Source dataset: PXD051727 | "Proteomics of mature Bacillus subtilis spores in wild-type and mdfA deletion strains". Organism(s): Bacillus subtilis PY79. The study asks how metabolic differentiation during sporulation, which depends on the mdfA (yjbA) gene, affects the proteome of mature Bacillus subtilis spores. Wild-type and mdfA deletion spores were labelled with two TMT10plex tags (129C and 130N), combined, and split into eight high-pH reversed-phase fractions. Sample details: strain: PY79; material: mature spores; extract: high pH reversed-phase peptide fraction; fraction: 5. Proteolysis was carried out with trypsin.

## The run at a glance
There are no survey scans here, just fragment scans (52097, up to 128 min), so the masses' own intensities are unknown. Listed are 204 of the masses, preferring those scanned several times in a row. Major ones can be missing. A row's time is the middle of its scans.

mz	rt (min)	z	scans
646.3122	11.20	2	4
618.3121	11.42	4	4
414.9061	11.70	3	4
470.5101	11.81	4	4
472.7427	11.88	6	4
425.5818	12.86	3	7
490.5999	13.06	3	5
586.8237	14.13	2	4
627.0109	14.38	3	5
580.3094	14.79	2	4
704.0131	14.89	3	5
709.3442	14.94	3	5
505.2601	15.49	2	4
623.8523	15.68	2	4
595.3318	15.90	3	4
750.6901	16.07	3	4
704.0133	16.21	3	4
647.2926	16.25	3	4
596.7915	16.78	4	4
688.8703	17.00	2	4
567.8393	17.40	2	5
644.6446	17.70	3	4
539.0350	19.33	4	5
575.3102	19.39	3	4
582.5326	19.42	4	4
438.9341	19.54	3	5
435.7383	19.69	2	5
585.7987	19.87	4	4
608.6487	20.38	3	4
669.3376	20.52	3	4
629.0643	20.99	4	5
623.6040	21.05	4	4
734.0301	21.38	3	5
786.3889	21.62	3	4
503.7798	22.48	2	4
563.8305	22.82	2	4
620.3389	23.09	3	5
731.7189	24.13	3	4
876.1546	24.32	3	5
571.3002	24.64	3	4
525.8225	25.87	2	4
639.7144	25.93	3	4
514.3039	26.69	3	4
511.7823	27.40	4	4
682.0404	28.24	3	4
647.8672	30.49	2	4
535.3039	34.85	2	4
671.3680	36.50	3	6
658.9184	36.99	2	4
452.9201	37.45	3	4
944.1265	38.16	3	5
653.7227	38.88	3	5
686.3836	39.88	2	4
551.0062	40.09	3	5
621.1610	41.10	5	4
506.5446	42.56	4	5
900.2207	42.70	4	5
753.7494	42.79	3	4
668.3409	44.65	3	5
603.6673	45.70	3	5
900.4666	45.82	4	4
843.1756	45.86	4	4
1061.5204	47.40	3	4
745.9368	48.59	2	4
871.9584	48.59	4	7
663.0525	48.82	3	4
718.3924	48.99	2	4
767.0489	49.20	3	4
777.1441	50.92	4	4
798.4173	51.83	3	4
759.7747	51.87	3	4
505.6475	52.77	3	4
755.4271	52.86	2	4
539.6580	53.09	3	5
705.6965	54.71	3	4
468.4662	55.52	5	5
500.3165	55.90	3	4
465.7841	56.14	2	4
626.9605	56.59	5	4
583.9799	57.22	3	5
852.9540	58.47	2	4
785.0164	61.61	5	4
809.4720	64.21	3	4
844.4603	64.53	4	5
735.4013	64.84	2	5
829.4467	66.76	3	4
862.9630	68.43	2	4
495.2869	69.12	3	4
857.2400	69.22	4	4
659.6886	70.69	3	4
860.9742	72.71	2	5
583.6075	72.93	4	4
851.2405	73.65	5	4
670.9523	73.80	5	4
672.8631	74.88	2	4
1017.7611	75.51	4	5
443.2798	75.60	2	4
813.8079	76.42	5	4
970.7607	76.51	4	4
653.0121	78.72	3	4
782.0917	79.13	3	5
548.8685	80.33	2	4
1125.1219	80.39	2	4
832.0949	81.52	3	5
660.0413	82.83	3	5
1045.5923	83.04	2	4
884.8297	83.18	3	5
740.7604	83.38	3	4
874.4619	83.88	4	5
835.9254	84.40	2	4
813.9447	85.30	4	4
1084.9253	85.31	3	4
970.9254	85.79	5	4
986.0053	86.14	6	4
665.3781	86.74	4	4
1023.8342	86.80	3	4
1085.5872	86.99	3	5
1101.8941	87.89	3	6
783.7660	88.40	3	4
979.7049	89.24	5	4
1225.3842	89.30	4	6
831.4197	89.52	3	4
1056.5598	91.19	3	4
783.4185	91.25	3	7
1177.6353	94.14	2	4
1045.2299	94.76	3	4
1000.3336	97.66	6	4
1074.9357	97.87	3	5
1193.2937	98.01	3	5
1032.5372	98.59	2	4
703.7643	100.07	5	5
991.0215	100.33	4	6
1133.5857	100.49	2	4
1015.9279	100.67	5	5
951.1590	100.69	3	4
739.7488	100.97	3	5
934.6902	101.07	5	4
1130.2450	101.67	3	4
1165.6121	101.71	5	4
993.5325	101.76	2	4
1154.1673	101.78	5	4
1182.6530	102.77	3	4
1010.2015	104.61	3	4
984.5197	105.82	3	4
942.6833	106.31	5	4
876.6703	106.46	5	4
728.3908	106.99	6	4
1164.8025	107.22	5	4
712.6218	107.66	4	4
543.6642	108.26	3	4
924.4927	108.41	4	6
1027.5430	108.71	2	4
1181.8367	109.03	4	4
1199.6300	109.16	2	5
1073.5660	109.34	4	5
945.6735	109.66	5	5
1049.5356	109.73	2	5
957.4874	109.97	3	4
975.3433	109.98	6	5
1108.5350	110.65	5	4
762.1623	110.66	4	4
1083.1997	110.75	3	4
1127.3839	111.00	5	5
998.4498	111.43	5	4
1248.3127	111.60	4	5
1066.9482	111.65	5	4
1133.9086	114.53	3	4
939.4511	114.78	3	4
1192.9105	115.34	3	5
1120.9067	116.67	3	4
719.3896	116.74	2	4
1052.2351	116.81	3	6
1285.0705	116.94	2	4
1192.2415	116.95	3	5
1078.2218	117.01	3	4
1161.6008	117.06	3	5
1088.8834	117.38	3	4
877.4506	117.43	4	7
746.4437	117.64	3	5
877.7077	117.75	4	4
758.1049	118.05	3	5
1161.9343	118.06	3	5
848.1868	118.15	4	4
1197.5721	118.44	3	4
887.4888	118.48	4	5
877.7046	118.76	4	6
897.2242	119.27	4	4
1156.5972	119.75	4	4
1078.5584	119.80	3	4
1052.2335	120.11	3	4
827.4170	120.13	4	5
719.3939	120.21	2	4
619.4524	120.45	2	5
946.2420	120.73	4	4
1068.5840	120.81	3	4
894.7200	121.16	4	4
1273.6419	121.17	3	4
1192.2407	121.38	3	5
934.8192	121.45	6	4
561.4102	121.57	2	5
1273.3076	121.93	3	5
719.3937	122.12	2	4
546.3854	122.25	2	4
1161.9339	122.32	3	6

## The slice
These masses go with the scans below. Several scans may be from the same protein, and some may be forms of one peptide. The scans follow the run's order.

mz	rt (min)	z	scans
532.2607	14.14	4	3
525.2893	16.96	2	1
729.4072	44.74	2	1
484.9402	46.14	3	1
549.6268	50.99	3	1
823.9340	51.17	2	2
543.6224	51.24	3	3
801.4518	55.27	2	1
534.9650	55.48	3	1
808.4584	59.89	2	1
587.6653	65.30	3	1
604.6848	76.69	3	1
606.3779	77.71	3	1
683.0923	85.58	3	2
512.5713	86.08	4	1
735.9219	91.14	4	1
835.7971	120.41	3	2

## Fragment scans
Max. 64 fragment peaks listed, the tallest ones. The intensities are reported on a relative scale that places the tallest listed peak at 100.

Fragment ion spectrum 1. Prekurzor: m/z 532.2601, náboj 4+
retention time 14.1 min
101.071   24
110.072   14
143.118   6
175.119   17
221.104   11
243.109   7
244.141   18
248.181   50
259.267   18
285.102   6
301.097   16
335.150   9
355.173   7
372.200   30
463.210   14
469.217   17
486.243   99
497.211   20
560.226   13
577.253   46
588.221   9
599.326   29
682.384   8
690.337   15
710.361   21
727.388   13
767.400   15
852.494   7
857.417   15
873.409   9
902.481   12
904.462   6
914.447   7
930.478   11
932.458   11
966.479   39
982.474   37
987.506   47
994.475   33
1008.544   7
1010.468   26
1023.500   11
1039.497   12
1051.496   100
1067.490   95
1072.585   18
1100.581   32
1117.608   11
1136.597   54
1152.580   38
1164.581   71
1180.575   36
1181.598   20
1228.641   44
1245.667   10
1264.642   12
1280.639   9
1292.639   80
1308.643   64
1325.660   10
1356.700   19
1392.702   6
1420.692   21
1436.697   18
Suggested sequence: none found

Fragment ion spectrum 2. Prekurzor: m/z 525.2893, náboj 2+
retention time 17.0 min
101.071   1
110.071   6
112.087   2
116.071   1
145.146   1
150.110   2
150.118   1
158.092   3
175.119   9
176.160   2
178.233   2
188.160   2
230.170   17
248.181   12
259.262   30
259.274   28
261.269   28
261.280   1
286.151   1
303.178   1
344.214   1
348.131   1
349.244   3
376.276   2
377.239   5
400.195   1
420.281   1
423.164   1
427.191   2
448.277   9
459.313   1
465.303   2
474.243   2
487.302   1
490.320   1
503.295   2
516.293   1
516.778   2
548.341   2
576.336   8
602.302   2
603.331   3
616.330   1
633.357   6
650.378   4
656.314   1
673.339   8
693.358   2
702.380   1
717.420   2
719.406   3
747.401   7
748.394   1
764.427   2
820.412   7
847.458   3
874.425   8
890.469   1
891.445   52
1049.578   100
Suggested sequence: (tmt)-FAQGNQR (prob. 99%)
From: Type II restriction enzyme BsuMI component YdiR (ydiR, O35025)
Annotation:
101.071   1 "imm(Q)"
110.071   6 "?"
112.087   2 "imm(R-NH3)"
116.071   1 "?"
145.146   1 "?"
150.110   2 "?"
150.118   1 "?"
158.092   3 "y1-NH3"
175.119   9 "y1"
176.160   2 "?"
178.233   2 "?"
188.160   2 "?"
230.170   17 "cleaved tag"
248.181   12 "?"
259.262   30 "?"
259.274   28 "?"
261.269   28 "?"
261.280   1 "?"
286.151   1 "y2-NH3"
303.178   1 "y2"
344.214   1 "?"
348.131   1 "?"
349.244   3 "a1"
376.276   2 "?"
377.239   5 "b1"
400.195   1 "y3-NH3"
420.281   1 "a2"
423.164   1 "?"
427.191   2 "?"
448.277   9 "b2"
459.313   1 "?"
465.303   2 "?"
474.243   2 "y4"
487.302   1 "?"
490.320   1 "?"
503.295   2 "?"
516.293   1 "?"
516.778   2 "p-NH3 2+"
548.341   2 "a3"
576.336   8 "b3"
602.302   2 "y5"
603.331   3 "?"
616.330   1 "b4-NH3"
633.357   6 "b4"
650.378   4 "?"
656.314   1 "y6-NH3"
673.339   8 "y6"
693.358   2 "?"
702.380   1 "?"
717.420   2 "?"
719.406   3 "a5"
747.401   7 "b5"
748.394   1 "?"
764.427   2 "?"
820.412   7 "?"
847.458   3 "?"
874.425   8 "?"
890.469   1 "?"
891.445   52 "?"
1049.578   100 "?"

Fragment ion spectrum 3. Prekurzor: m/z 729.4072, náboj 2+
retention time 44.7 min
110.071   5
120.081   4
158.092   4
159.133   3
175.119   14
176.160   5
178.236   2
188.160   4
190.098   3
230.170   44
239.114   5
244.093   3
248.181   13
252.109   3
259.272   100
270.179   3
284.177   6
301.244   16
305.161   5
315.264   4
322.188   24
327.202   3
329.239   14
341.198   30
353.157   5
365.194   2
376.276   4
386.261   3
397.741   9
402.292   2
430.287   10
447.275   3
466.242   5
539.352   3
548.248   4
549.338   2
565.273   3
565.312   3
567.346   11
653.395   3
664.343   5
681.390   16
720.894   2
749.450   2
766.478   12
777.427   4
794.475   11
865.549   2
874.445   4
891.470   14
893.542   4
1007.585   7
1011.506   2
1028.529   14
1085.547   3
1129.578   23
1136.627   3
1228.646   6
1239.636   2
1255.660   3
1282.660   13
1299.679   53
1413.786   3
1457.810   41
Suggested sequence: (tmt)-VTHNLVNEFR (prob. 99%)
From: Transcriptional regulatory protein DegU (degU, P13800)
Annotation:
110.071   5 "imm(H)"
120.081   4 "imm(F)"
158.092   4 "y1-NH3"
159.133   3 "?"
175.119   14 "y1"
176.160   5 "?"
178.236   2 "?"
188.160   4 "?"
190.098   3 "?"
230.170   44 "cleaved tag"
239.114   5 "?"
244.093   3 "?"
248.181   13 "?"
252.109   3 "?"
259.272   100 "?"
270.179   3 "?"
284.177   6 "?"
301.244   16 "a1"
305.161   5 "y2-NH3"
315.264   4 "?"
322.188   24 "y2"
327.202   3 "int NLV"
329.239   14 "b1"
341.198   30 "?"
353.157   5 "int THN"
365.194   2 "int HNL"
376.276   4 "?"
386.261   3 "?"
397.741   9 "b5 2+"
402.292   2 "a2"
430.287   10 "b2"
447.275   3 "b6 2+"
466.242   5 "int THNL"
539.352   3 "a3"
548.248   4 "y4-NH3"
549.338   2 "b3-H2O"
565.273   3 "y4"
565.312   3 "?"
567.346   11 "b3"
653.395   3 "a4"
664.343   5 "y5"
681.390   16 "b4"
720.894   2 "p-NH3 2+"
749.450   2 "?"
766.478   12 "a5"
777.427   4 "y6"
794.475   11 "b5"
865.549   2 "a6"
874.445   4 "y7-NH3"
891.470   14 "y7"
893.542   4 "b6"
1007.585   7 "b7"
1011.506   2 "y8-NH3"
1028.529   14 "y8"
1085.547   3 "?"
1129.578   23 "y9"
1136.627   3 "b8"
1228.646   6 "?"
1239.636   2 "?"
1255.660   3 "?"
1282.660   13 "?"
1299.679   53 "?"
1413.786   3 "?"
1457.810   41 "p"

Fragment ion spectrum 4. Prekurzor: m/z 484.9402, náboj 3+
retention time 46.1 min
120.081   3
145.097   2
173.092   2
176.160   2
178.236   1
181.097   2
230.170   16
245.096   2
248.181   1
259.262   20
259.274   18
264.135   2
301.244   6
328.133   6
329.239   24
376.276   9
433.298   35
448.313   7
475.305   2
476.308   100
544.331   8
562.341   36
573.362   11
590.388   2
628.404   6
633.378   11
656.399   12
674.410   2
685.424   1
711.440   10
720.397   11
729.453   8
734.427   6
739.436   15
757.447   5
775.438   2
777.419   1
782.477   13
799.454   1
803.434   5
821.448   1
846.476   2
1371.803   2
Suggested sequence: (tmt)-VFDVEEAGK(tmt) selected as M+1 (prob. 80%); or (tmt)-VFDVEAEGK(tmt) selected as M+1 (prob. 5%)
The order of two neighbouring residues is in doubt.
From: Probable NADH-dependent butanol dehydrogenase 1 (yugJ, O05239), if the peptide is right
Annotation, taking the likeliest candidate:
120.081   3 "imm(F)"
145.097   2 "?"
173.092   2 "?"
176.160   2 "?"
178.236   1 "?"
181.097   2 "?"
230.170   16 "cleaved tag"
245.096   2 "?"
248.181   1 "?"
259.262   20 "?"
259.274   18 "?"
264.135   2 "?"
301.244   6 "a1"
328.133   6 "?"
329.239   24 "b1"
376.276   9 "y1"
433.298   35 "y2"
448.313   7 "a2"
475.305   2 "?"
476.308   100 "b2"
544.331   8 "?"
562.341   36 "?"
573.362   11 "?"
590.388   2 "?"
628.404   6 "?"
633.378   11 "y4"
656.399   12 "?"
674.410   2 "?"
685.424   1 "?"
711.440   10 "?"
720.397   11 "?"
729.453   8 "?"
734.427   6 "?"
739.436   15 "?"
757.447   5 "?"
775.438   2 "?"
777.419   1 "?"
782.477   13 "?"
799.454   1 "?"
803.434   5 "?"
821.448   1 "?"
846.476   2 "?"
1371.803   2 "?"

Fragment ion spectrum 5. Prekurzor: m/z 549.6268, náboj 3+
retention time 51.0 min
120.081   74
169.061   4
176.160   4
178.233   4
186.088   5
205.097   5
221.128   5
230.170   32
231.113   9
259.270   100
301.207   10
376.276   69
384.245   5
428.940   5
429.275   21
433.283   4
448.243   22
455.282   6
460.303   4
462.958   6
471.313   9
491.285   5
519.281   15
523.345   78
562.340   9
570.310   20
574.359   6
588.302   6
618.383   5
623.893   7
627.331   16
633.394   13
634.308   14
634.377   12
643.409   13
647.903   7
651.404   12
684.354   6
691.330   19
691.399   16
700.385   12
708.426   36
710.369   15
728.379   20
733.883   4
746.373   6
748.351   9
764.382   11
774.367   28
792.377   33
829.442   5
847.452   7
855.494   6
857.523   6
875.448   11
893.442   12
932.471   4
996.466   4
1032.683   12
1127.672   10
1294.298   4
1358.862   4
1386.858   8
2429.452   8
Suggested sequence: (tmt)-AM(ox)AN(deam)GTFGQFK(tmt) (prob. 99%)
From: Probable NADH-dependent butanol dehydrogenase 1 (yugJ, O05239)
Annotation:
120.081   74 "imm(F)"
169.061   4 "?"
176.160   4 "?"
178.233   4 "?"
186.088   5 "int GQ"
205.097   5 "int FG"
221.128   5 "?"
230.170   32 "cleaved tag"
231.113   9 "?"
259.270   100 "?"
301.207   10 "b1"
376.276   69 "y1"
384.245   5 "b2-CH4SO"
428.940   5 "?"
429.275   21 "?"
433.283   4 "?"
448.243   22 "b2"
455.282   6 "b3-CH4SO"
460.303   4 "?"
462.958   6 "?"
471.313   9 "?"
491.285   5 "a3"
519.281   15 "b3"
523.345   78 "y2"
562.340   9 "?"
570.310   20 "b4-CH4SO"
574.359   6 "?"
588.302   6 "?"
618.383   5 "?"
623.893   7 "?"
627.331   16 "b5-CH4SO"
633.394   13 "y3-H2O"
634.308   14 "b4"
634.377   12 "y3-NH3"
643.409   13 "?"
647.903   7 "?"
651.404   12 "y3"
684.354   6 "?"
691.330   19 "b5"
691.399   16 "y4-NH3"
700.385   12 "?"
708.426   36 "y4"
710.369   15 "?"
728.379   20 "b6-CH4SO"
733.883   4 "?"
746.373   6 "?"
748.351   9 "?"
764.382   11 "a6"
774.367   28 "b6-H2O"
792.377   33 "b6"
829.442   5 "?"
847.452   7 "?"
855.494   6 "y5"
857.523   6 "?"
875.448   11 "b7-CH4SO"
893.442   12 "?"
932.471   4 "b8-CH4SO"
996.466   4 "b8"
1032.683   12 "?"
1127.672   10 "?"
1294.298   4 "?"
1358.862   4 "?"
1386.858   8 "?"
2429.452   8 "?"

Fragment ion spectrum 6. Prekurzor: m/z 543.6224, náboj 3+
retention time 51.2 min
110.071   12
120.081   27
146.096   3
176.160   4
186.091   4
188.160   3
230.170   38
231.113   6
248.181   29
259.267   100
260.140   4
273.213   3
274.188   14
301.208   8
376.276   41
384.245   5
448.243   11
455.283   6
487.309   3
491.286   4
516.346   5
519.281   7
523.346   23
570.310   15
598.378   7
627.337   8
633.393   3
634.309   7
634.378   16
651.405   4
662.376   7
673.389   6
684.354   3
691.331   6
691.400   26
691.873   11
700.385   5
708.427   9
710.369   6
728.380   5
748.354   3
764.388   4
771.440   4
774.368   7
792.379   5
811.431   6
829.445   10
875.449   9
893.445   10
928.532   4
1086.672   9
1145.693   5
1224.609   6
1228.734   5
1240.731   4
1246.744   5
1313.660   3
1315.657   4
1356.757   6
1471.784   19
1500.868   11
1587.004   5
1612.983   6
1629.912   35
Relative to scan 5, this peptide measures about 18.01 Da lighter. Recurring here: that scan's b1, b2, b3, y1, y2, y3 and y4. Shifted by that mass: scan 5's b6 to 774.368.
Suggested sequence: (tmt)-AM(ox)AN(-nh3)GTFGQFK(tmt) (prob. 70%)
From: Probable NADH-dependent butanol dehydrogenase 1 (yugJ, O05239), if the peptide is right
Annotation:
110.071   12 "?"
120.081   27 "imm(F)"
146.096   3 "?"
176.160   4 "?"
186.091   4 "?"
188.160   3 "?"
230.170   38 "cleaved tag"
231.113   6 "?"
248.181   29 "?"
259.267   100 "?"
260.140   4 "?"
273.213   3 "a1"
274.188   14 "?"
301.208   8 "b1"
376.276   41 "y1"
384.245   5 "b2-CH4SO"
448.243   11 "b2"
455.283   6 "b3-CH4SO"
487.309   3 "?"
491.286   4 "a3"
516.346   5 "?"
519.281   7 "b3"
523.346   23 "y2"
570.310   15 "?"
598.378   7 "?"
627.337   8 "?"
633.393   3 "y3-H2O"
634.309   7 "?"
634.378   16 "y3-NH3"
651.405   4 "y3"
662.376   7 "?"
673.389   6 "?"
684.354   3 "?"
691.331   6 "?"
691.400   26 "y4-NH3"
691.873   11 "?"
700.385   5 "?"
708.427   9 "y4"
710.369   6 "b6-CH4SO"
728.380   5 "?"
748.354   3 "?"
764.388   4 "?"
771.440   4 "?"
774.368   7 "b6"
792.379   5 "?"
811.431   6 "?"
829.445   10 "?"
875.449   9 "?"
893.445   10 "?"
928.532   4 "?"
1086.672   9 "?"
1145.693   5 "?"
1224.609   6 "?"
1228.734   5 "?"
1240.731   4 "?"
1246.744   5 "?"
1313.660   3 "?"
1315.657   4 "?"
1356.757   6 "?"
1471.784   19 "?"
1500.868   11 "?"
1587.004   5 "?"
1612.983   6 "?"
1629.912   35 "?"

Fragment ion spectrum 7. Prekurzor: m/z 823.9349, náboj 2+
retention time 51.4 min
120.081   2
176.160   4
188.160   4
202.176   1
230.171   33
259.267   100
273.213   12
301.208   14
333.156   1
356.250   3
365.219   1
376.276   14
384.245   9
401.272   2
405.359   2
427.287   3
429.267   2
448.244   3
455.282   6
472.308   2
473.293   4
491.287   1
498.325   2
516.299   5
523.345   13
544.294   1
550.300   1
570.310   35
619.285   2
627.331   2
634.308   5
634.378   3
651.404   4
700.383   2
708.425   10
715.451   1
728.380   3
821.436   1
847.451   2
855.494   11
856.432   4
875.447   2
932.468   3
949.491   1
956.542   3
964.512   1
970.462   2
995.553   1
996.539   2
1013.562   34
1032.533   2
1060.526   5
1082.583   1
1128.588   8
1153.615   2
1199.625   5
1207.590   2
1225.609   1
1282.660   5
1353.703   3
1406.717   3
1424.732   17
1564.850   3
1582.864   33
The same neutral mass as scan 5, in a different charge state and at about the same time. Recurring here: that scan's b1, b2, b4, y1, y2, y3, y4 and y5.
Suggested sequence: (tmt)-AM(ox)AN(deam)GTFGQFK(tmt) (prob. 99%)
From: Probable NADH-dependent butanol dehydrogenase 1 (yugJ, O05239)
Annotation:
120.081   2 "imm(F)"
176.160   4 "?"
188.160   4 "?"
202.176   1 "?"
230.171   33 "cleaved tag"
259.267   100 "?"
273.213   12 "a1"
301.208   14 "b1"
333.156   1 "int FGQ"
356.250   3 "?"
365.219   1 "?"
376.276   14 "y1"
384.245   9 "b2-CH4SO"
401.272   2 "?"
405.359   2 "?"
427.287   3 "?"
429.267   2 "?"
448.244   3 "b2"
455.282   6 "b3-CH4SO"
472.308   2 "?"
473.293   4 "?"
491.287   1 "a3"
498.325   2 "?"
516.299   5 "?"
523.345   13 "y2"
544.294   1 "?"
550.300   1 "?"
570.310   35 "b4-CH4SO"
619.285   2 "?"
627.331   2 "b5-CH4SO"
634.308   5 "b4"
634.378   3 "y3-NH3"
651.404   4 "y3"
700.383   2 "?"
708.425   10 "y4"
715.451   1 "?"
728.380   3 "b6-CH4SO"
821.436   1 "?"
847.451   2 "?"
855.494   11 "y5"
856.432   4 "?"
875.447   2 "b7-CH4SO"
932.468   3 "b8-CH4SO"
949.491   1 "?"
956.542   3 "y6"
964.512   1 "?"
970.462   2 "?"
995.553   1 "y7-H2O"
996.539   2 "y7-NH3"
1013.562   34 "y7"
1032.533   2 "?"
1060.526   5 "b9-CH4SO"
1082.583   1 "?"
1128.588   8 "y8"
1153.615   2 "?"
1199.625   5 "y9"
1207.590   2 "b10-CH4SO"
1225.609   1 "?"
1282.660   5 "y10-CH4SO"
1353.703   3 "?"
1406.717   3 "?"
1424.732   17 "?"
1564.850   3 "?"
1582.864   33 "?"

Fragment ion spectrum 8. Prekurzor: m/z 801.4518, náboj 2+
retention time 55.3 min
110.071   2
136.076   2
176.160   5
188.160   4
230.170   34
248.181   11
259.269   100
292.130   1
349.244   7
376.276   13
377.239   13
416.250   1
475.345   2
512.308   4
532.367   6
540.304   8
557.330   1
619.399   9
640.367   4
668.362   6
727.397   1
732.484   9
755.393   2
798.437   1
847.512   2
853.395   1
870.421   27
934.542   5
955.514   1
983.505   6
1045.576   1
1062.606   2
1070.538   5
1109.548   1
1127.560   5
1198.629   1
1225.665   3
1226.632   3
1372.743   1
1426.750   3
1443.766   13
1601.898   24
Suggested sequence: (tmt)-FYQSDISGVK(tmt) (prob. 99%)
From: Spore coat polysaccharide biosynthesis protein SpsA (spsA, P39621)
Annotation:
110.071   2 "?"
136.076   2 "imm(Y)"
176.160   5 "?"
188.160   4 "?"
230.170   34 "cleaved tag"
248.181   11 "?"
259.269   100 "?"
292.130   1 "int YQ"
349.244   7 "a1"
376.276   13 "y1"
377.239   13 "b1"
416.250   1 "?"
475.345   2 "y2"
512.308   4 "a2"
532.367   6 "y3"
540.304   8 "b2"
557.330   1 "?"
619.399   9 "y4"
640.367   4 "a3"
668.362   6 "b3"
727.397   1 "a4"
732.484   9 "y5"
755.393   2 "b4"
798.437   1 "?"
847.512   2 "y6"
853.395   1 "b5-NH3"
870.421   27 "b5"
934.542   5 "y7"
955.514   1 "a6"
983.505   6 "b6"
1045.576   1 "y8-NH3"
1062.606   2 "y8"
1070.538   5 "b7"
1109.548   1 "b8-H2O"
1127.560   5 "b8"
1198.629   1 "a9"
1225.665   3 "y9"
1226.632   3 "b9"
1372.743   1 "?"
1426.750   3 "?"
1443.766   13 "?"
1601.898   24 "p"

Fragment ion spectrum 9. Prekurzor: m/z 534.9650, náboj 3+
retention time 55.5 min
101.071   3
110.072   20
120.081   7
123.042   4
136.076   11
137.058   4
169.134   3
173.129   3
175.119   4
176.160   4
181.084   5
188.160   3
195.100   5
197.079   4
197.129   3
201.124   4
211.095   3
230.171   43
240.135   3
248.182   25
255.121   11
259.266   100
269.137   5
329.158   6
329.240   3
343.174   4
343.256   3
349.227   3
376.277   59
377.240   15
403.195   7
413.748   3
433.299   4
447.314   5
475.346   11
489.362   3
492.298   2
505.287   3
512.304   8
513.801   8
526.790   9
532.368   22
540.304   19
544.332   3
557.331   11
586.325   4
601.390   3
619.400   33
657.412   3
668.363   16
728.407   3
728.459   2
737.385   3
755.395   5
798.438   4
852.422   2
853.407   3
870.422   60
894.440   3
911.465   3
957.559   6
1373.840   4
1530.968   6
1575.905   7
Suggested sequence: (tmt)-FYQSDISGVK(tmt) selected as M+1 (prob. 90%)
From: Spore coat polysaccharide biosynthesis protein SpsA (spsA, P39621)
Annotation:
101.071   3 "imm(Q)"
110.072   20 "?"
120.081   7 "imm(F)"
123.042   4 "?"
136.076   11 "imm(Y)"
137.058   4 "?"
169.134   3 "?"
173.129   3 "int IS-CO"
175.119   4 "?"
176.160   4 "?"
181.084   5 "?"
188.160   3 "?"
195.100   5 "?"
197.079   4 "?"
197.129   3 "?"
201.124   4 "int IS"
211.095   3 "?"
230.171   43 "cleaved tag"
240.135   3 "?"
248.182   25 "?"
255.121   11 "?"
259.266   100 "?"
269.137   5 "?"
329.158   6 "?"
329.240   3 "?"
343.174   4 "?"
343.256   3 "?"
349.227   3 "?"
376.277   59 "y1"
377.240   15 "b1"
403.195   7 "?"
413.748   3 "?"
433.299   4 "?"
447.314   5 "?"
475.346   11 "y2"
489.362   3 "?"
492.298   2 "?"
505.287   3 "?"
512.304   8 "a2"
513.801   8 "?"
526.790   9 "?"
532.368   22 "y3"
540.304   19 "b2"
544.332   3 "?"
557.331   11 "?"
586.325   4 "?"
601.390   3 "y4-H2O"
619.400   33 "y4"
657.412   3 "?"
668.363   16 "b3"
728.407   3 "?"
728.459   2 "?"
737.385   3 "b4-H2O"
755.395   5 "b4"
798.438   4 "?"
852.422   2 "?"
853.407   3 "?"
870.422   60 "b5"
894.440   3 "?"
911.465   3 "?"
957.559   6 "?"
1373.840   4 "?"
1530.968   6 "?"
1575.905   7 "?"

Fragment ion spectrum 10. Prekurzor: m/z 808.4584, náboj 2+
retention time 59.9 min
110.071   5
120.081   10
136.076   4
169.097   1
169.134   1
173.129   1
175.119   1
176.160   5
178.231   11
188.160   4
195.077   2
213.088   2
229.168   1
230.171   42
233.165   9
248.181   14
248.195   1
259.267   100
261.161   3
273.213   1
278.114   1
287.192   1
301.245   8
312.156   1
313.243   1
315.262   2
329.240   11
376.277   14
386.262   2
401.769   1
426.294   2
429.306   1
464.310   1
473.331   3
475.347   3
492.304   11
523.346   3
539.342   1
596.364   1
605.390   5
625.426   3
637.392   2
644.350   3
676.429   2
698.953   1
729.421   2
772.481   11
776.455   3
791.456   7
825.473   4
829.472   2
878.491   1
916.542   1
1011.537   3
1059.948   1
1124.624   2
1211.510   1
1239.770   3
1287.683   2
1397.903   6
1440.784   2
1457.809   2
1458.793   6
Suggested sequence: (tmt)-VYIADSTNFK(tmt) (prob. 99%)
From: Oxalate decarboxylase OxdD (SC09_contig4orf00411, A0A0D1KBF4)
Annotation:
110.071   5 "?"
120.081   10 "imm(F)"
136.076   4 "imm(Y)"
169.097   1 "?"
169.134   1 "?"
173.129   1 "?"
175.119   1 "?"
176.160   5 "?"
178.231   11 "?"
188.160   4 "?"
195.077   2 "?"
213.088   2 "?"
229.168   1 "?"
230.171   42 "cleaved tag"
233.165   9 "?"
248.181   14 "?"
248.195   1 "?"
259.267   100 "?"
261.161   3 "?"
273.213   1 "?"
278.114   1 "?"
287.192   1 "?"
301.245   8 "a1"
312.156   1 "?"
313.243   1 "?"
315.262   2 "?"
329.240   11 "b1"
376.277   14 "y1"
386.262   2 "?"
401.769   1 "?"
426.294   2 "?"
429.306   1 "?"
464.310   1 "a2"
473.331   3 "?"
475.347   3 "?"
492.304   11 "b2"
523.346   3 "y2"
539.342   1 "?"
596.364   1 "?"
605.390   5 "b3"
625.426   3 "?"
637.392   2 "y3"
644.350   3 "y9 2+"
676.429   2 "b4"
698.953   1 "?"
729.421   2 "?"
772.481   11 "?"
776.455   3 "?"
791.456   7 "b5"
825.473   4 "y5"
829.472   2 "?"
878.491   1 "b6"
916.542   1 "?"
1011.537   3 "y7"
1059.948   1 "?"
1124.624   2 "y8"
1211.510   1 "?"
1239.770   3 "?"
1287.683   2 "y9"
1397.903   6 "?"
1440.784   2 "?"
1457.809   2 "?"
1458.793   6 "?"

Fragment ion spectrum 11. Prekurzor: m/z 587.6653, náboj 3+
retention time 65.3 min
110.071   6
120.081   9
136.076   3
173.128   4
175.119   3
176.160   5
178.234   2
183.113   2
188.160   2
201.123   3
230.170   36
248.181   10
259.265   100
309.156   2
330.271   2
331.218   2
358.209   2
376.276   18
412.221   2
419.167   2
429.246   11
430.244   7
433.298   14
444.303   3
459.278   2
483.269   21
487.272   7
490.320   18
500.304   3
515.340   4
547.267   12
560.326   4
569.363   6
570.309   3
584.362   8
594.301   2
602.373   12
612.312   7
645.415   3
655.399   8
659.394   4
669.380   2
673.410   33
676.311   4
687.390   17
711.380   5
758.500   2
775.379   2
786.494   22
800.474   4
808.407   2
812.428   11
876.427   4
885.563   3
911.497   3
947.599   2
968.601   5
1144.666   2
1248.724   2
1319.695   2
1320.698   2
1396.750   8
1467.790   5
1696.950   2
Suggested sequence: (tmt)-TIASALVTVEPGAM(ox)R (prob. 99%)
From: Oxalate decarboxylase OxdD (SC09_contig4orf00411, A0A0D1KBF4)
Annotation:
110.071   6 "?"
120.081   9 "?"
136.076   3 "?"
173.128   4 "?"
175.119   3 "y1"
176.160   5 "?"
178.234   2 "?"
183.113   2 "?"
188.160   2 "?"
201.123   3 "?"
230.170   36 "cleaved tag"
248.181   10 "?"
259.265   100 "?"
309.156   2 "?"
330.271   2 "?"
331.218   2 "b1"
358.209   2 "?"
376.276   18 "?"
412.221   2 "?"
419.167   2 "?"
429.246   11 "?"
430.244   7 "?"
433.298   14 "?"
444.303   3 "b2"
459.278   2 "?"
483.269   21 "y5-CH4SO"
487.272   7 "?"
490.320   18 "?"
500.304   3 "?"
515.340   4 "b3"
547.267   12 "y5"
560.326   4 "?"
569.363   6 "?"
570.309   3 "?"
584.362   8 "b4-H2O"
594.301   2 "?"
602.373   12 "b4"
612.312   7 "y6-CH4SO"
645.415   3 "a5"
655.399   8 "b5-H2O"
659.394   4 "?"
669.380   2 "?"
673.410   33 "b5"
676.311   4 "y6"
687.390   17 "?"
711.380   5 "y7-CH4SO"
758.500   2 "a6"
775.379   2 "y7"
786.494   22 "b6"
800.474   4 "?"
808.407   2 "?"
812.428   11 "y8-CH4SO"
876.427   4 "y8"
885.563   3 "b7"
911.497   3 "y9-CH4SO"
947.599   2 "?"
968.601   5 "b8-H2O"
1144.666   2 "?"
1248.724   2 "?"
1319.695   2 "?"
1320.698   2 "?"
1396.750   8 "?"
1467.790   5 "?"
1696.950   2 "?"

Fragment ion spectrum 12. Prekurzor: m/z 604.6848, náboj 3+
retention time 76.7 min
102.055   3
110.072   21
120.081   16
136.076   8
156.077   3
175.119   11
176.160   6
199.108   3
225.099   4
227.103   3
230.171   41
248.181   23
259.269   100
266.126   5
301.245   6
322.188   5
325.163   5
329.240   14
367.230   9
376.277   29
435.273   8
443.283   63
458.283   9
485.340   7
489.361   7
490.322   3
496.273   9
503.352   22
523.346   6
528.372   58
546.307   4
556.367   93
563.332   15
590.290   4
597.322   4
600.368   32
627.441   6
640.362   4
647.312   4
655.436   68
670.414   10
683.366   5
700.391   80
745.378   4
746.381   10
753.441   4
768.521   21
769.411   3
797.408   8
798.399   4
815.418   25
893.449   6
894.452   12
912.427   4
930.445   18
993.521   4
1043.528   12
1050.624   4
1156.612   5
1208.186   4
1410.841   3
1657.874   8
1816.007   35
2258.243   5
Suggested sequence: (tmt)-VNIVIIDDHQLFR selected as M+1 (prob. 99%)
From: Transcriptional regulatory protein DegU (degU, P13800)
Annotation:
102.055   3 "?"
110.072   21 "imm(H)"
120.081   16 "imm(F)"
136.076   8 "?"
156.077   3 "?"
175.119   11 "y1"
176.160   6 "?"
199.108   3 "?"
225.099   4 "?"
227.103   3 "?"
230.171   41 "cleaved tag"
248.181   23 "?"
259.269   100 "?"
266.126   5 "int HQ"
301.245   6 "a1"
322.188   5 "y2"
325.163   5 "?"
329.240   14 "b1"
367.230   9 "?"
376.277   29 "?"
435.273   8 "y3"
443.283   63 "b2"
458.283   9 "?"
485.340   7 "?"
489.361   7 "?"
490.322   3 "?"
496.273   9 "?"
503.352   22 "?"
523.346   6 "?"
528.372   58 "a3"
546.307   4 "y4-NH3"
556.367   93 "b3"
563.332   15 "y4"
590.290   4 "?"
597.322   4 "?"
600.368   32 "?"
627.441   6 "a4"
640.362   4 "?"
647.312   4 "?"
655.436   68 "b4"
670.414   10 "?"
683.366   5 "y5-NH3"
700.391   80 "y5"
745.378   4 "?"
746.381   10 "?"
753.441   4 "?"
768.521   21 "b5"
769.411   3 "?"
797.408   8 "y6-H2O"
798.399   4 "y6-NH3"
815.418   25 "y6"
893.449   6 "?"
894.452   12 "?"
912.427   4 "y7-H2O"
930.445   18 "y7"
993.521   4 "?"
1043.528   12 "y8"
1050.624   4 "?"
1156.612   5 "y9"
1208.186   4 "?"
1410.841   3 "?"
1657.874   8 "?"
1816.007   35 "?"
2258.243   5 "?"

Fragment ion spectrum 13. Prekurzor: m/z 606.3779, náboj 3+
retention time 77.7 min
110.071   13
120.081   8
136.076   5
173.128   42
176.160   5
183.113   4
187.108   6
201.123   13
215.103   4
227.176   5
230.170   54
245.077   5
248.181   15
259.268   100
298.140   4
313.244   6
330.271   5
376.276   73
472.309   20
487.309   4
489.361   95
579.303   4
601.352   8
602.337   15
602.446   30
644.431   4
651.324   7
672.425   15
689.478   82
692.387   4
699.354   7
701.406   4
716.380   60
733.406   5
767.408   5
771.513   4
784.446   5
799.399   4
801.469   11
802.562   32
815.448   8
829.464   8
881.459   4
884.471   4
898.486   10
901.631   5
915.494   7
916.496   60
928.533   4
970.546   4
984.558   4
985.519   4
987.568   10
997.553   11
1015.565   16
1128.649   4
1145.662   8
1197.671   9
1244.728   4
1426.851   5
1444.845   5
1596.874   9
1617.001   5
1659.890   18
Suggested sequence: SLNK(tmt)EDVLSILK(tmt) (prob. 99%)
From: Probable NADH-dependent butanol dehydrogenase 1 (yugJ, O05239)
Annotation:
110.071   13 "?"
120.081   8 "?"
136.076   5 "?"
173.128   42 "a2"
176.160   5 "?"
183.113   4 "b2-H2O"
187.108   6 "int DV-CO"
201.123   13 "b2"
215.103   4 "int DV"
227.176   5 "int IL"
230.170   54 "cleaved tag"
245.077   5 "int ED"
248.181   15 "?"
259.268   100 "?"
298.140   4 "b3-NH3"
313.244   6 "?"
330.271   5 "?"
376.276   73 "y1"
472.309   20 "int NK(tmt)"
487.309   4 "int K(tmt)E"
489.361   95 "y2"
579.303   4 "?"
601.352   8 "int NK(tmt)E"
602.337   15 "int K(tmt)ED"
602.446   30 "y3"
644.431   4 "a4"
651.324   7 "?"
672.425   15 "b4"
689.478   82 "y4"
692.387   4 "?"
699.354   7 "?"
701.406   4 "int K(tmt)EDV"
716.380   60 "int NK(tmt)ED"
733.406   5 "?"
767.408   5 "?"
771.513   4 "?"
784.446   5 "b5-NH3"
799.399   4 "?"
801.469   11 "b5"
802.562   32 "y5"
815.448   8 "?"
829.464   8 "?"
881.459   4 "?"
884.471   4 "?"
898.486   10 "b6-H2O"
901.631   5 "y6"
915.494   7 "?"
916.496   60 "b6"
928.533   4 "?"
970.546   4 "?"
984.558   4 "?"
985.519   4 "?"
987.568   10 "a7"
997.553   11 "b7-H2O"
1015.565   16 "b7"
1128.649   4 "b8"
1145.662   8 "?"
1197.671   9 "b9-H2O"
1244.728   4 "?"
1426.851   5 "?"
1444.845   5 "?"
1596.874   9 "?"
1617.001   5 "y10"
1659.890   18 "?"

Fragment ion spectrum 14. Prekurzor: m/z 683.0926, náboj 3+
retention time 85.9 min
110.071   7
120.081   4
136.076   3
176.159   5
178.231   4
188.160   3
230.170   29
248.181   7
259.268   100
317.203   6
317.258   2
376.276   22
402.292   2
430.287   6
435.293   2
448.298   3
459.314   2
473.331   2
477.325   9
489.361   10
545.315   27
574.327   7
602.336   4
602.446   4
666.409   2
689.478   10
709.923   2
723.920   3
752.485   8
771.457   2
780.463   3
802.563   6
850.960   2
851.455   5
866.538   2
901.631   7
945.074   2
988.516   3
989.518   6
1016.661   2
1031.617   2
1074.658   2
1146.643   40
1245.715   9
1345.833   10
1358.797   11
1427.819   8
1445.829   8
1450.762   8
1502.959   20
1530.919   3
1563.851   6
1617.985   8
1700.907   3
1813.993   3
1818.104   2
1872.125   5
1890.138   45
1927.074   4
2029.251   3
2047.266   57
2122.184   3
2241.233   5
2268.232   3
Relative to scan 13, the neutral mass is about 230.14 Da heavier. The peaks in common include scan 13's y1, y2, y3, y4, y5 and y6. Moved by the same mass: scan 13's b5 to 1031.617, b6 to 1146.643, b7 to 1245.715, b8 to 1358.797.
Suggested sequence: (tmt)-SLN(deam)K(tmt)EDVLSILK(tmt) (prob. 99%)
From: Probable NADH-dependent butanol dehydrogenase 1 (yugJ, O05239)
Annotation:
110.071   7 "?"
120.081   4 "?"
136.076   3 "?"
176.159   5 "?"
178.231   4 "?"
188.160   3 "?"
230.170   29 "cleaved tag"
248.181   7 "?"
259.268   100 "?"
317.203   6 "b1"
317.258   2 "?"
376.276   22 "y1"
402.292   2 "a2"
430.287   6 "b2"
435.293   2 "?"
448.298   3 "?"
459.314   2 "?"
473.331   2 "?"
477.325   9 "?"
489.361   10 "y2"
545.315   27 "b3"
574.327   7 "?"
602.336   4 "int N(deam)K(tmt)E"
602.446   4 "y3"
666.409   2 "?"
689.478   10 "y4"
709.923   2 "?"
723.920   3 "?"
752.485   8 "?"
771.457   2 "?"
780.463   3 "?"
802.563   6 "y5"
850.960   2 "?"
851.455   5 "?"
866.538   2 "?"
901.631   7 "y6"
945.074   2 "?"
988.516   3 "?"
989.518   6 "?"
1016.661   2 "y7"
1031.617   2 "b5"
1074.658   2 "?"
1146.643   40 "b6"
1245.715   9 "b7"
1345.833   10 "?"
1358.797   11 "b8"
1427.819   8 "b9-H2O"
1445.829   8 "b9"
1450.762   8 "?"
1502.959   20 "y9"
1530.919   3 "?"
1563.851   6 "?"
1617.985   8 "y10"
1700.907   3 "?"
1813.993   3 "?"
1818.104   2 "?"
1872.125   5 "?"
1890.138   45 "?"
1927.074   4 "?"
2029.251   3 "?"
2047.266   57 "p"
2122.184   3 "?"
2241.233   5 "?"
2268.232   3 "?"

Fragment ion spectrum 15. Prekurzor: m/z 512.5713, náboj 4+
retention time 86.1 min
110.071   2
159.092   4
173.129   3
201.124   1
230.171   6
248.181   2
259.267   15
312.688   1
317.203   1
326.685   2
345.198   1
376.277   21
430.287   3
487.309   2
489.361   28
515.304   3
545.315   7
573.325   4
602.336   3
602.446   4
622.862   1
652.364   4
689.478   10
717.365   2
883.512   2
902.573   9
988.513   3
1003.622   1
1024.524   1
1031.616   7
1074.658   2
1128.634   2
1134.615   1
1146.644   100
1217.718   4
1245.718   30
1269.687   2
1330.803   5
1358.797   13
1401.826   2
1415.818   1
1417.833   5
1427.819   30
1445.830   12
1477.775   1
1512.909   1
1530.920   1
Same neutral mass as scan 14, at another charge and at about the same time. Shared peaks include that scan's b6, b7, b8, b9, y1, y2, y3 and y4.
Suggested sequence: (tmt)-SLN(deam)K(tmt)EDVLSILK(tmt) (prob. 99%)
From: Probable NADH-dependent butanol dehydrogenase 1 (yugJ, O05239)
Annotation:
110.071   2 "?"
159.092   4 "?"
173.129   3 "int LS-CO"
201.124   1 "int LS"
230.171   6 "cleaved tag"
248.181   2 "?"
259.267   15 "?"
312.688   1 "?"
317.203   1 "b1"
326.685   2 "?"
345.198   1 "?"
376.277   21 "y1"
430.287   3 "b2"
487.309   2 "int K(tmt)E"
489.361   28 "y2"
515.304   3 "?"
545.315   7 "b3"
573.325   4 "?"
602.336   3 "int N(deam)K(tmt)E"
602.446   4 "y3"
622.862   1 "?"
652.364   4 "?"
689.478   10 "y4"
717.365   2 "int N(deam)K(tmt)ED"
883.512   2 "?"
902.573   9 "b4"
988.513   3 "?"
1003.622   1 "a5"
1024.524   1 "?"
1031.616   7 "b5"
1074.658   2 "?"
1128.634   2 "b6-H2O"
1134.615   1 "?"
1146.644   100 "b6"
1217.718   4 "a7"
1245.718   30 "b7"
1269.687   2 "?"
1330.803   5 "a8"
1358.797   13 "b8"
1401.826   2 "?"
1415.818   1 "?"
1417.833   5 "a9"
1427.819   30 "b9-H2O"
1445.830   12 "b9"
1477.775   1 "?"
1512.909   1 "?"
1530.920   1 "?"

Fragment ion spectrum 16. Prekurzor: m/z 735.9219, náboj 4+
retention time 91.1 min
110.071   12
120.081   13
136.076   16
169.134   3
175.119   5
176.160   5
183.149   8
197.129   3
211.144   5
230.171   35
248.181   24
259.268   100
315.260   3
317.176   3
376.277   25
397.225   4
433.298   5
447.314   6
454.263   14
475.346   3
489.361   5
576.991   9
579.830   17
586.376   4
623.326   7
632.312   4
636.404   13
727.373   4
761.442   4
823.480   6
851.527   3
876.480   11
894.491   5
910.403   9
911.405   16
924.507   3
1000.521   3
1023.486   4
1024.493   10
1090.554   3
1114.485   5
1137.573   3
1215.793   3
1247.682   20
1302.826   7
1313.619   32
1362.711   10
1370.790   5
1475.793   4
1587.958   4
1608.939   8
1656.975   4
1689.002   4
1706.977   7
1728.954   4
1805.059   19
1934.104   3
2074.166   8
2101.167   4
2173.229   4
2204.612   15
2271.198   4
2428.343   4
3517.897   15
Suggested sequence: (tmt)-SHPIETLEPVIAK(tmt)EDFIFLQR (prob. 90%)
From: Uncharacterized protein YeaC (yeaC, P94474)
Annotation:
110.071   12 "imm(H)"
120.081   13 "imm(F)"
136.076   16 "?"
169.134   3 "?"
175.119   5 "y1"
176.160   5 "?"
183.149   8 "?"
197.129   3 "?"
211.144   5 "?"
230.171   35 "cleaved tag"
248.181   24 "?"
259.268   100 "?"
315.260   3 "?"
317.176   3 "?"
376.277   25 "?"
397.225   4 "b5 2+"
433.298   5 "?"
447.314   6 "?"
454.263   14 "b2"
475.346   3 "?"
489.361   5 "?"
576.991   9 "?"
579.830   17 "?"
586.376   4 "?"
623.326   7 "?"
632.312   4 "?"
636.404   13 "?"
727.373   4 "?"
761.442   4 "?"
823.480   6 "y6"
851.527   3 "?"
876.480   11 "b6-H2O"
894.491   5 "b6"
910.403   9 "?"
911.405   16 "?"
924.507   3 "?"
1000.521   3 "?"
1023.486   4 "?"
1024.493   10 "?"
1090.554   3 "?"
1114.485   5 "?"
1137.573   3 "?"
1215.793   3 "?"
1247.682   20 "?"
1302.826   7 "?"
1313.619   32 "?"
1362.711   10 "?"
1370.790   5 "?"
1475.793   4 "?"
1587.958   4 "?"
1608.939   8 "y11"
1656.975   4 "?"
1689.002   4 "?"
1706.977   7 "?"
1728.954   4 "?"
1805.059   19 "y13"
1934.104   3 "y14"
2074.166   8 "?"
2101.167   4 "b15-NH3"
2173.229   4 "?"
2204.612   15 "?"
2271.198   4 "?"
2428.343   4 "?"
3517.897   15 "?"

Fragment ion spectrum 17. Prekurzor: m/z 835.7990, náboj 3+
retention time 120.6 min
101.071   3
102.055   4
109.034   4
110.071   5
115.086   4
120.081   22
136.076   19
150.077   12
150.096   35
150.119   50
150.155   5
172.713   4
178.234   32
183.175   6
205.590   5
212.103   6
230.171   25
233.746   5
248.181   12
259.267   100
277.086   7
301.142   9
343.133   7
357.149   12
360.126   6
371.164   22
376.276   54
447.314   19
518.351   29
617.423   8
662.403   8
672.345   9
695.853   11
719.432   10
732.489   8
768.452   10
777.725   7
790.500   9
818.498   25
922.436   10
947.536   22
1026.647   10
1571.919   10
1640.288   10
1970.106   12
Suggested sequence: unknown

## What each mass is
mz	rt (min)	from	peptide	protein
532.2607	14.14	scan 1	unknown	-
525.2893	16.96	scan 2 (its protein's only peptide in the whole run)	(tmt)-FAQGNQR	ydiR (rests on one peptide)
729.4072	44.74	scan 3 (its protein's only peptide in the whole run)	(tmt)-VTHNLVNEFR	degU (rests on one peptide)
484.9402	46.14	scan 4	(tmt)-VFDVEEAGK(tmt) selected as M+1 (uncertain)	yugJ, if the peptide is right
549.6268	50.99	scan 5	(tmt)-AM(ox)AN(deam)GTFGQFK(tmt)	yugJ
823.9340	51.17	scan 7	(tmt)-AM(ox)AN(deam)GTFGQFK(tmt)	yugJ
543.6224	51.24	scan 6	(tmt)-AM(ox)AN(-nh3)GTFGQFK(tmt) (uncertain)	yugJ, if the peptide is right
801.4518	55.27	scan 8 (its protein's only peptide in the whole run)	(tmt)-FYQSDISGVK(tmt)	spsA (rests on one peptide)
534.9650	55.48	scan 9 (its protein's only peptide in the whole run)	(tmt)-FYQSDISGVK(tmt) selected as M+1	spsA (rests on one peptide)
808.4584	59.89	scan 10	(tmt)-VYIADSTNFK(tmt)	Oxalate decarboxylase OxdD (A0A0D1KBF4)
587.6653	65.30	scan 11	(tmt)-TIASALVTVEPGAM(ox)R	Oxalate decarboxylase OxdD (A0A0D1KBF4)
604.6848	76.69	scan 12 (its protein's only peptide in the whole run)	(tmt)-VNIVIIDDHQLFR selected as M+1	degU (rests on one peptide)
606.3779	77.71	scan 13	SLNK(tmt)EDVLSILK(tmt)	yugJ
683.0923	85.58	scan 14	(tmt)-SLN(deam)K(tmt)EDVLSILK(tmt)	yugJ
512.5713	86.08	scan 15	(tmt)-SLN(deam)K(tmt)EDVLSILK(tmt)	yugJ
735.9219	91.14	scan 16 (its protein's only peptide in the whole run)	(tmt)-SHPIETLEPVIAK(tmt)EDFIFLQR	yeaC (rests on one peptide)
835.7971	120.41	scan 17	unknown	-

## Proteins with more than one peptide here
- Scans 3 and 12: 2 peptides of Transcriptional regulatory protein DegU (degU, P13800). These scans cover residues 4-16 and 131-140 of its 229 residues.
- Scans 5, 7, 13, 14 and 15: 2 peptides of Probable NADH-dependent butanol dehydrogenase 1 (yugJ, O05239). These scans cover residues 362-384 of its 387 residues. Scans 4 and 6 may belong here too.
- Scans 10 and 11: 2 peptides of Oxalate decarboxylase OxdD (SC09_contig4orf00411, A0A0D1KBF4). These scans cover residues 242-251 and 255-269 of its 384 residues.